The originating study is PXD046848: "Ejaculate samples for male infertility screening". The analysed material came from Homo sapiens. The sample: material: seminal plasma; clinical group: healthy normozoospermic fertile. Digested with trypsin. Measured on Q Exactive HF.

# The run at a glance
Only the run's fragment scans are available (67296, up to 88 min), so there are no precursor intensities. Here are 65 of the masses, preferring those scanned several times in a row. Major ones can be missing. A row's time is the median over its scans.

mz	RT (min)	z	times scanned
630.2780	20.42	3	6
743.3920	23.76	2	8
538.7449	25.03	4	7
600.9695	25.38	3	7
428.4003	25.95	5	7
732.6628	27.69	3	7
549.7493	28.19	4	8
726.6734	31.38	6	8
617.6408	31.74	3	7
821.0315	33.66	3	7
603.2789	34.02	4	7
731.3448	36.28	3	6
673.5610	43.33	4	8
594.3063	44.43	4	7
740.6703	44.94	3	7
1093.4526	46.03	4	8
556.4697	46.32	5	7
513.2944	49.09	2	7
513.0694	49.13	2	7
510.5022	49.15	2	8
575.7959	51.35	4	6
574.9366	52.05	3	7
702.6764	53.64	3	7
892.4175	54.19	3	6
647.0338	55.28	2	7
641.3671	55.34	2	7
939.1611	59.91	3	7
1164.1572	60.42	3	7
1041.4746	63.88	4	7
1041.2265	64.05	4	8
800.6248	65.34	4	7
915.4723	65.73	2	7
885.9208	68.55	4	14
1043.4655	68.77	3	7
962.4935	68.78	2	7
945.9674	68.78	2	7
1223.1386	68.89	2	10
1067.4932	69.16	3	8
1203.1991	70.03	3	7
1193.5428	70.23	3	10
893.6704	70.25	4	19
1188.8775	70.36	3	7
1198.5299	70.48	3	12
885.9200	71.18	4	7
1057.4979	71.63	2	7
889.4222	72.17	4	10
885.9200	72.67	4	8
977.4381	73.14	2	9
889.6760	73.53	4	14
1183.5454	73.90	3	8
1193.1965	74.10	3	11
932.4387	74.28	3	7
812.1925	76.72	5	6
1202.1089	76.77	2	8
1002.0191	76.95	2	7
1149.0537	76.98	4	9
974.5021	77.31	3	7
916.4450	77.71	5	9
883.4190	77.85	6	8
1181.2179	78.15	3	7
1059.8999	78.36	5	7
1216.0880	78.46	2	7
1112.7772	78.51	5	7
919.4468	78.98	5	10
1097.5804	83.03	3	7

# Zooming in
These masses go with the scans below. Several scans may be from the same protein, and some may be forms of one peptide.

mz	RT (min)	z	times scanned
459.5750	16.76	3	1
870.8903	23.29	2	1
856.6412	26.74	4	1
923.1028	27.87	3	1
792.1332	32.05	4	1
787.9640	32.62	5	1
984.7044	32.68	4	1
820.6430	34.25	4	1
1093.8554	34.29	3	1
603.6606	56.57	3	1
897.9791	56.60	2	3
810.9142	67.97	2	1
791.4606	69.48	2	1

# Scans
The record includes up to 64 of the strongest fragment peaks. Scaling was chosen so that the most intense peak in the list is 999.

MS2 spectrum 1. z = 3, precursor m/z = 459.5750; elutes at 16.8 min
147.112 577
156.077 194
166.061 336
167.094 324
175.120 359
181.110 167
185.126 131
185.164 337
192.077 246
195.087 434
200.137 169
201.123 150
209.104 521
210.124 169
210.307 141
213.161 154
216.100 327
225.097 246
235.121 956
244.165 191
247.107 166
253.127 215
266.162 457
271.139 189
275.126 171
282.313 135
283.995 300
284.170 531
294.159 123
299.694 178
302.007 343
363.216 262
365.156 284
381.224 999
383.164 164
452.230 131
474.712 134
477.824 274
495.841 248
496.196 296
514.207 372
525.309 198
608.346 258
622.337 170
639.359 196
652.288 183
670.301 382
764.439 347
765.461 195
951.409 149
Fragment matches: 147.112 y1, 284.170 y2, 381.224 y3, 608.346 y5, 764.439 y7, 209.104 b2, 383.164 b4, 514.207 b5, 670.301 b7, 266.162 y2-H2O, 365.156 b4-H2O, 496.196 b5-H2O, 652.288 b7-H2O, 181.110 a2, 271.139 internal GVN
Peptide matches:
1) AHSSMVGVNLPHK: 0.99
Source protein: Phosphoglycerate kinase 2 (PGK2, P07205)

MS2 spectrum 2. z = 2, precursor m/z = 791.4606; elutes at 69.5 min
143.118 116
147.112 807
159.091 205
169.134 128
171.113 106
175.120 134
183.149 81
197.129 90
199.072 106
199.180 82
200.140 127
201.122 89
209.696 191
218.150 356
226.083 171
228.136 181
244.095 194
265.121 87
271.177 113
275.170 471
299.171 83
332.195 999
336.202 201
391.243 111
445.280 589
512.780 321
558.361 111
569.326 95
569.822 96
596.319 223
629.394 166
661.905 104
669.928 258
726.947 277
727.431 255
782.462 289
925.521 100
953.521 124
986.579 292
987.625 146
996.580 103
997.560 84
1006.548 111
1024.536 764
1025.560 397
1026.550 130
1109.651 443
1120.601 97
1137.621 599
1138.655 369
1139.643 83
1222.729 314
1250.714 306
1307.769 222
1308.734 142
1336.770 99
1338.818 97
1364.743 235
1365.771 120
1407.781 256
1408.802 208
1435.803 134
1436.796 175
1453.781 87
Fragment matches: 147.112 y1, 218.150 y2, 275.170 y3, 332.195 y4, 445.280 y5, 558.361 y6, 629.394 y7, 1338.818 y13, 669.928 y13++, 726.947 y14++, 244.095 b2, 596.319 b5, 953.521 b8, 512.780 b9++, 1137.621 b10, 569.326 b10++, 1250.714 b11, 1307.769 b12, 1364.743 b13, 1435.803 b14, 200.140 y2-H2O, 201.122 y2-NH3, 226.083 b2-H2O, 1006.548 b9-H2O, 1120.601 b10-NH3, 925.521 a8, 1109.651 a10, 1222.729 a11, 1336.770 a13, 782.462 p-H2O++, 143.118 internal LG-CO, 169.134 internal PV-CO, 171.113 internal LG, 197.129 internal PV, 228.136 internal LGG, 299.171 internal LGGA, 1436.796 b14 13C
Peptide matches:
1) ENPVRPFLAILGGAK: 0.99
Source protein: Phosphoglycerate kinase 2 (PGK2, P07205)

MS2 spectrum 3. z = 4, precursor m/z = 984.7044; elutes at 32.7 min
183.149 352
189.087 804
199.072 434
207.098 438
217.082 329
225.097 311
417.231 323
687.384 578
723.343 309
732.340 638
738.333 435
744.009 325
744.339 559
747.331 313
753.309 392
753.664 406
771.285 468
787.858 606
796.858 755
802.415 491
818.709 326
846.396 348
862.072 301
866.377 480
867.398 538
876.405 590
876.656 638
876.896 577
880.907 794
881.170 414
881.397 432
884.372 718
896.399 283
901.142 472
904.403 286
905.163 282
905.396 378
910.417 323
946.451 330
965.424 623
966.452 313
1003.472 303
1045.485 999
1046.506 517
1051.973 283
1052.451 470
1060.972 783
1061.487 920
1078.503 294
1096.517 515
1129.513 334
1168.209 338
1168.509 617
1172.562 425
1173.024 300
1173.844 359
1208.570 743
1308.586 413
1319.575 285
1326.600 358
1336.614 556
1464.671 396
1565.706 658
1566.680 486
Fragment matches: 207.098 y2, 417.231 y4, 687.384 y6, 802.415 y7, 1045.485 y9, 1208.570 y10, 1336.614 y11, 1464.671 y12, 1565.706 y13, 1172.562 y20++, 217.082 b2, 771.285 b7, 884.372 b8, 1096.517 b10, 1326.600 b12, 732.340 b13++, 796.858 b14++, 846.396 b15++, 1003.472 b18++, 1060.972 b19++, 1129.513 b20++, 867.398 b23+++, 1173.844 b30+++, 1319.575 y11-NH3, 199.072 b2-H2O, 866.377 b8-H2O, 965.424 b9-H2O, 1078.503 b10-H2O, 1308.586 b12-H2O, 723.343 b13-H2O++, 787.858 b14-H2O++, 1051.973 b19-H2O++, 1052.451 b19-NH3++, 189.087 a2, 225.097 internal SH
Peptide matches:
1) ESSESHNIVITEHEVAQDDHLTQQYNEDRNPIST: 0.99
Source protein: Semenogelin-2 (SEMG2, Q02383)

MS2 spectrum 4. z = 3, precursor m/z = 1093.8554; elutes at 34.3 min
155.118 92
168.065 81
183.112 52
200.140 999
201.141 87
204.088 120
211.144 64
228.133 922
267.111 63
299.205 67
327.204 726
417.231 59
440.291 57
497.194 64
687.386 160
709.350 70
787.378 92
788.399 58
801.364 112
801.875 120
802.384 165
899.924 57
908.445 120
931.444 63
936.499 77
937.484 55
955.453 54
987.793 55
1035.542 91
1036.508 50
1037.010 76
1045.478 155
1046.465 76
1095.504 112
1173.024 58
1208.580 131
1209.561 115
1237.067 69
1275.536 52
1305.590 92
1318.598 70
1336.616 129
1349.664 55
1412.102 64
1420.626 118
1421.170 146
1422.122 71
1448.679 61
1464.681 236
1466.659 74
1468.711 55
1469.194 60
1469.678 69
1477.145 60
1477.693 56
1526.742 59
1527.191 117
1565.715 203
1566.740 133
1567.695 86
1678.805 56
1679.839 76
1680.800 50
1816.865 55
Compared with scan 3, this peptide measures about 656.24 Da lighter. Recurring here: that scan's y4, y6, y9, y11 and y13. Shifted by that mass: that scan's b8 to 228.133 (b2 here).
Fragment matches: 417.231 y4, 687.386 y6, 931.444 y8, 1045.478 y9, 1336.616 y11, 1565.715 y13, 1678.805 y14, 1237.067 y21++, 1305.590 y22++, 1420.626 y24++, 1526.742 y26++, 228.133 b2, 327.204 b3, 440.291 b4, 1035.542 b9, 1349.664 b12, 1464.681 b13, 908.445 b16++, 1036.508 b18++, 1318.598 y11-H2O, 1412.102 y24-NH3++, 899.924 b16-NH3++, 200.140 a2, 299.205 a3, 211.144 internal PI, 497.194 internal TEHE, 1037.010 b18++ 13C
Peptide matches:
1) NIVITEHEVAQDDHLTQQYNEDRNPIST: 0.99
Source protein: Semenogelin-2 (SEMG2, Q02383)

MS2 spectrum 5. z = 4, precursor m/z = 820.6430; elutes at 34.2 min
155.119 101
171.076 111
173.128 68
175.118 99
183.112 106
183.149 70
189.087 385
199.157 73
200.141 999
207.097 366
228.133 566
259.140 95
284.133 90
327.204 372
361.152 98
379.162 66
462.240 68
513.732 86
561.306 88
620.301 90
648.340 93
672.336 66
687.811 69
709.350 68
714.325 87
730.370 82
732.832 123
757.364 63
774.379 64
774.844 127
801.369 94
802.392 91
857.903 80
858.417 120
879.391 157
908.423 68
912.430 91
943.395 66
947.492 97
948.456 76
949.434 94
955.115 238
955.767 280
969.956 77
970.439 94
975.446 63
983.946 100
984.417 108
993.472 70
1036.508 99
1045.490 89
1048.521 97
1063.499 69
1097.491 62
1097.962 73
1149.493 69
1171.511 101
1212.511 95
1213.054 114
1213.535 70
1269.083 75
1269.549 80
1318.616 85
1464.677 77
The same neutral mass as scan 4, at another charge and at about the same time. Recurring here: scan 4's b2, b3, b13, b18++ and y9.
Fragment matches: 207.097 y2, 802.392 y7, 1045.490 y9, 732.832 y12++, 908.423 y15++, 228.133 b2, 327.204 b3, 1464.677 b13, 801.369 b14++, 857.903 b15++, 1036.508 b18++, 955.115 b24+++, 189.087 y2-H2O, 1318.616 y11-H2O, 774.844 y13-NH3++, 200.141 a2
Peptide matches:
1) NIVITEHEVAQDDHLTQQYNEDRNPIST: 0.90
Source protein: Semenogelin-2 (SEMG2, Q02383)

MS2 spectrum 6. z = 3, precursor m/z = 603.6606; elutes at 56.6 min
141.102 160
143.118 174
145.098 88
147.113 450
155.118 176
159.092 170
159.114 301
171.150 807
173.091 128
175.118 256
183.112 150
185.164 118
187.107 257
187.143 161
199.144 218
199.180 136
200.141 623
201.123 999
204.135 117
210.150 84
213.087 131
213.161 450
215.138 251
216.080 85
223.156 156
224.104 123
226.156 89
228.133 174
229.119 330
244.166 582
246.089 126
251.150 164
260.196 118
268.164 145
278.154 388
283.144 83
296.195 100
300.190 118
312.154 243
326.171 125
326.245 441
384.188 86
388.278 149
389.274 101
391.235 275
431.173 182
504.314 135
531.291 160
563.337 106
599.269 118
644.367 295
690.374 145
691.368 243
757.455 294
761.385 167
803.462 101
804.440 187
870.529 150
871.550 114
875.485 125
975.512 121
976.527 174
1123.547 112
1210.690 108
Fragment matches: 175.118 y1, 531.291 y4, 644.367 y5, 757.455 y6, 870.529 y7, 246.089 b2, 431.173 b4, 599.269 b6
Peptide matches:
1) AC(+71.04)ANPAPGSVILLENLR: 0.40
Source protein: Phosphoglycerate kinase 2 (PGK2, P07205), if the peptide is right

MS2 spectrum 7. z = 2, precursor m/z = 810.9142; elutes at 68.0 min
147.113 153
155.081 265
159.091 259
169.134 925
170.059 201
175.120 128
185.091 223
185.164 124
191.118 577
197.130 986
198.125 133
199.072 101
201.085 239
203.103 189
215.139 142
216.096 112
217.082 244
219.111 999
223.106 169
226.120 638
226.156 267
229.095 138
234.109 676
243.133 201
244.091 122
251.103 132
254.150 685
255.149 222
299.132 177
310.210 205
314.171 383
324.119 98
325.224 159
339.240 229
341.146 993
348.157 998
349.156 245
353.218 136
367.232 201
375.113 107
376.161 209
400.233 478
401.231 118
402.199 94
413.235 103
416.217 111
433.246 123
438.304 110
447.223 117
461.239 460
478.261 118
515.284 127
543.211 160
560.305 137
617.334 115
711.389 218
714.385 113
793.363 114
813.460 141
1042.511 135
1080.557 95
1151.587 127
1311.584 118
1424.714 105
Fragment matches: nothing assigned
Peptide matches: not identified

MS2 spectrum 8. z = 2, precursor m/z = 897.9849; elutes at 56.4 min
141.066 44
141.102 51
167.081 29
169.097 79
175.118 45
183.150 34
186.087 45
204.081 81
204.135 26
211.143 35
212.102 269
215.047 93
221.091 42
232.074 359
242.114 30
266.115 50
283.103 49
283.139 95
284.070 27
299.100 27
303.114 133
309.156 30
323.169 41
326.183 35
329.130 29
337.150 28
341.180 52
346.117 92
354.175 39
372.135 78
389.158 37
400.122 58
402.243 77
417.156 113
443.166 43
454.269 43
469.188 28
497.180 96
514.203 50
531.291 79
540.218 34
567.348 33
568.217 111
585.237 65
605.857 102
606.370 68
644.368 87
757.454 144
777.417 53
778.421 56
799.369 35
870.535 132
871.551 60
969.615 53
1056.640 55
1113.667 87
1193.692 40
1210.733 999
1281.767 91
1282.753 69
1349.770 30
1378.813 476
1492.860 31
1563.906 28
Fragment matches: 175.118 y1, 402.243 y3, 531.291 y4, 644.368 y5, 757.454 y6, 870.535 y7, 969.615 y8, 1056.640 y9, 1113.667 y10, 1210.733 y11, 605.857 y11++, 1281.767 y12, 1378.813 y13, 1492.860 y14, 1563.906 y15, 232.074 b2, 303.114 b3, 417.156 b4, 514.203 b5, 585.237 b6, 1193.692 y11-NH3, 400.122 b4-NH3, 497.180 b5-NH3, 568.217 b6-NH3, 204.081 a2, 389.158 a4, 141.102 internal PA-CO, 169.097 internal PA, 186.087 internal AN, 212.102 internal NP, 242.114 internal PGS, 283.139 internal ANP, 323.169 internal PAPG, 341.180 internal PGSV, 346.117 internal C(+57.02)AN, 354.175 internal ANPA, 454.269 internal PGSVI, 567.348 internal PGSVIL
Peptide matches:
1) AC(+57.02)ANPAPGSVILLENLR: 0.99
Source protein: Phosphoglycerate kinase 2 (PGK2, P07205)

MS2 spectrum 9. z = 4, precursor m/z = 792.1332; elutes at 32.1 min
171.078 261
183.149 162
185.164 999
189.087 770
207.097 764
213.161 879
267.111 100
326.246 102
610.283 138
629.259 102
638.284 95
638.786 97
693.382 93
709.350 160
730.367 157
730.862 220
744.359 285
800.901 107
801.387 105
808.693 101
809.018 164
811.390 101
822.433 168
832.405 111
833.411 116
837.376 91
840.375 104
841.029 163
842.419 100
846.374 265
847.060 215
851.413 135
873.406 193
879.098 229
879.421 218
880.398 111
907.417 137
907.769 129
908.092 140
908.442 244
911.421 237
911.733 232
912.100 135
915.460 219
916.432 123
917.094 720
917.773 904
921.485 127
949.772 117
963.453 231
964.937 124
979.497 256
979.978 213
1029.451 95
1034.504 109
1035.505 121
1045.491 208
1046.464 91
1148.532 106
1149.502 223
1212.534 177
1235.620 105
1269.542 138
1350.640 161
Relative to scan 5, the neutral mass is about 114.04 Da lighter. Shared peaks include that scan's y2, y9 and y15++. Shifted by that mass, divided by the ion's charge: scan 5's b3 to 213.161 (b2 here), b13 to 1350.640 (b12 here), b14++ to 744.359 (b13++ here), b15++ to 800.901 (b14++ here), b18++ to 979.497 (b17++ here).
Fragment matches: 207.097 y2, 1045.491 y9, 908.442 y15++, 213.161 b2, 326.246 b3, 693.382 b6, 822.433 b7, 1235.620 b11, 1350.640 b12, 744.359 b13++, 800.901 b14++, 851.413 b15++, 915.460 b16++, 979.497 b17++, 879.098 b22+++, 917.094 b23+++, 189.087 y2-H2O, 842.419 b15-H2O++, 185.164 a2, 267.111 internal EH
Peptide matches:
1) IVITEHEVAQDDHLTQQYNEDRNPIST: 0.99
Source protein: Semenogelin-2 (SEMG2, Q02383)

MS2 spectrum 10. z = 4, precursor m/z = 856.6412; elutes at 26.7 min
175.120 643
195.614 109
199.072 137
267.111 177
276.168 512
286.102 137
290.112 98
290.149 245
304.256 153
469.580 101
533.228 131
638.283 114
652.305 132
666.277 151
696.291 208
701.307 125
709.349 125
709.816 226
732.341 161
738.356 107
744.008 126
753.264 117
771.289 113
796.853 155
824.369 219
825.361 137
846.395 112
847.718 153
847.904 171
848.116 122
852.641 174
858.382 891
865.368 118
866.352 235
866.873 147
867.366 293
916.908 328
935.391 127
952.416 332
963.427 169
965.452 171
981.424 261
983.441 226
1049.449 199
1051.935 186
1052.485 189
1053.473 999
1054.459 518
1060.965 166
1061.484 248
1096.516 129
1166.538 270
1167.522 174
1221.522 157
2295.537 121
Compared with scan 3, the neutral mass is about 512.25 Da lighter. Shared peaks include that scan's b7, b10, b13++, b14++, b15++ and b19++. Moved by the same mass: scan 3's y9 to 533.228 (y4 here), y11 to 824.369 (y6 here), y12 to 952.416 (y7 here), y13 to 1053.473 (y8 here).
Fragment matches: 175.120 y1, 290.149 y2, 533.228 y4, 696.291 y5, 824.369 y6, 952.416 y7, 1053.473 y8, 1166.538 y9, 652.305 y10++, 709.816 y11++, 866.873 y14++, 1049.449 y17++, 771.289 b7, 983.441 b9, 1096.516 b10, 732.341 b13++, 796.853 b14++, 846.395 b15++, 1060.965 b19++, 935.391 y7-NH3, 701.307 y11-NH3++, 858.382 y14-NH3++, 199.072 b2-H2O, 286.102 b3-H2O, 866.352 b8-H2O, 267.111 internal EH
Peptide matches:
1) ESSESHNIVITEHEVAQDDHLTQQYNEDR: 0.99
Source protein: Semenogelin-2 (SEMG2, Q02383)

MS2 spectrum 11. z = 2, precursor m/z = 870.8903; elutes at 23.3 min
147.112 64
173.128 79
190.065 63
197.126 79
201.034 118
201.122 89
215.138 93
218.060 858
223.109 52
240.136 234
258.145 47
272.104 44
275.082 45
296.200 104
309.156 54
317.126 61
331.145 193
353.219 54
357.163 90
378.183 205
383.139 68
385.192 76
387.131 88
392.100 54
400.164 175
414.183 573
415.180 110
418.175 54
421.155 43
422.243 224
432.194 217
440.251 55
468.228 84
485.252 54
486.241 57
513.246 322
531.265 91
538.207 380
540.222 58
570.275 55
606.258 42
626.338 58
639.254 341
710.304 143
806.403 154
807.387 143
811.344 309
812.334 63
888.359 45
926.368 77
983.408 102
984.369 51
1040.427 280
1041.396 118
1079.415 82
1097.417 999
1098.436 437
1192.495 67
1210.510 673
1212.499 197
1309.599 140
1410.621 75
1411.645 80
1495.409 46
Fragment matches: 147.112 y1, 378.183 y3, 538.207 y4, 639.254 y5, 710.304 y6, 811.344 y7, 926.368 y8, 983.408 y9, 1040.427 y10, 1097.417 y11, 1210.510 y12, 1309.599 y13, 1410.621 y14, 218.060 b2, 331.145 b3, 432.194 b4, 531.265 b5, 201.122 y2-NH3, 1079.415 y11-H2O, 540.222 y11-H2O++, 1192.495 y12-H2O, 414.183 b4-H2O, 513.246 b5-H2O, 626.338 b6-H2O, 190.065 a2, 215.138 internal IT
Peptide matches:
1) GC(+57.02)ITVIGGGDTATC(+57.02)C(+57.02)AK: 0.99
Source protein: Phosphoglycerate kinase 2 (PGK2, P07205)

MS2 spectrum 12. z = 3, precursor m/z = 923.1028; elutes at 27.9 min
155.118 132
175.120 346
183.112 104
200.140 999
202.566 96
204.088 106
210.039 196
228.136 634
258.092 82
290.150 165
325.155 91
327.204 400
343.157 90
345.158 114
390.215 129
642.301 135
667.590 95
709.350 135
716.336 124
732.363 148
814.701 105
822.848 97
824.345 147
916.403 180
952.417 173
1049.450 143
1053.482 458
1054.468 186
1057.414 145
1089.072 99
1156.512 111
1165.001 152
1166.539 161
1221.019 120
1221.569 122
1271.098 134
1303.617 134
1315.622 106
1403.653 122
Relative to scan 4, the neutral mass is about 512.26 Da lighter. The peaks in common include that scan's b2 and b3. Shifted by that mass, divided by the ion's charge: that scan's y11 to 824.345 (y6 here), y14 to 1166.539 (y9 here), y22++ to 1049.450 (y17++ here).
Fragment matches: 175.120 y1, 290.150 y2, 824.345 y6, 952.417 y7, 1053.482 y8, 1166.539 y9, 1303.617 y10, 916.403 y15++, 1049.450 y17++, 228.136 b2, 327.204 b3, 822.848 y13-NH3++, 200.140 a2
Peptide matches:
1) NIVITEHEVAQDDHLTQQYNEDR: 0.90
Source protein: Semenogelin-2 (SEMG2, Q02383)

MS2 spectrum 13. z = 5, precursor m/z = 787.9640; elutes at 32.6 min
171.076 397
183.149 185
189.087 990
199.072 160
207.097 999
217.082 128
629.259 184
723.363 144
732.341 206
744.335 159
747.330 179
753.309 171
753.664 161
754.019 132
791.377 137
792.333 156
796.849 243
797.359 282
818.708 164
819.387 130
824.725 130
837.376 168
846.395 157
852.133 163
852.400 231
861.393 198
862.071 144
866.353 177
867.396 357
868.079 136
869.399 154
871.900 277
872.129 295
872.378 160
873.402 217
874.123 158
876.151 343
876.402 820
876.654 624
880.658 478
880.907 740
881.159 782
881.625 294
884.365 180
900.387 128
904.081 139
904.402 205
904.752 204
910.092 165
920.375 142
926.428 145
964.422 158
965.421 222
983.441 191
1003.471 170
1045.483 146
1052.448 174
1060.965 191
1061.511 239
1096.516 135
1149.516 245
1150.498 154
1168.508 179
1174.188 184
The same neutral mass as scan 3, in a different charge state and at about the same time. Shared peaks include scan 3's b13++, b14++, b15++, b18++, b19++, b23+++, y2 and y9.
Fragment matches: 207.097 y2, 1045.483 y9, 217.082 b2, 884.365 b8, 983.441 b9, 1096.516 b10, 732.341 b13++, 796.849 b14++, 846.395 b15++, 1003.471 b18++, 1060.965 b19++, 824.725 b22+++, 867.396 b23+++, 910.092 b24+++, 964.422 b25+++, 199.072 b2-H2O, 866.353 b8-H2O, 965.421 b9-H2O, 837.376 b15-H2O++, 873.402 b16-NH3++, 1052.448 b19-NH3++, 189.087 a2
Peptide matches:
1) ESSESHNIVITEHEVAQDDHLTQQYNEDRNPIST: 0.90
Source protein: Semenogelin-2 (SEMG2, Q02383)

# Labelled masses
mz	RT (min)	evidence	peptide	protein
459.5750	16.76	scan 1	AHSSMVGVNLPHK	PGK2
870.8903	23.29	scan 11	GC(+57.02)ITVIGGGDTATC(+57.02)C(+57.02)AK	PGK2
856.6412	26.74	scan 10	ESSESHNIVITEHEVAQDDHLTQQYNEDR	SEMG2
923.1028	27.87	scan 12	NIVITEHEVAQDDHLTQQYNEDR	SEMG2
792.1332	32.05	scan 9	IVITEHEVAQDDHLTQQYNEDRNPIST	SEMG2
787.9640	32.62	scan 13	ESSESHNIVITEHEVAQDDHLTQQYNEDRNPIST	SEMG2
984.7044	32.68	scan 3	ESSESHNIVITEHEVAQDDHLTQQYNEDRNPIST	SEMG2
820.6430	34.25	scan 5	NIVITEHEVAQDDHLTQQYNEDRNPIST	SEMG2
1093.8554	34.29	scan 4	NIVITEHEVAQDDHLTQQYNEDRNPIST	SEMG2
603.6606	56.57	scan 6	AC(+71.04)ANPAPGSVILLENLR (only a guess)	PGK2, if the peptide is right
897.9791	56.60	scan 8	AC(+57.02)ANPAPGSVILLENLR	PGK2
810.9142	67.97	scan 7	not assigned	-
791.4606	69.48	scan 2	ENPVRPFLAILGGAK	PGK2

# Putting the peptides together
- Scans 1, 2, 8 and 11: 4 peptides of Phosphoglycerate kinase 2 (PGK2, P07205). These scans cover residues 107-123, 172-184, 202-216 and 366-382 of its 417 residues. Scan 6 may belong here too.
- Scans 3, 4, 5, 9, 10, 12 and 13: 5 peptides of Semenogelin-2 (SEMG2, Q02383). These scans cover residues 549-582 of its 582 residues.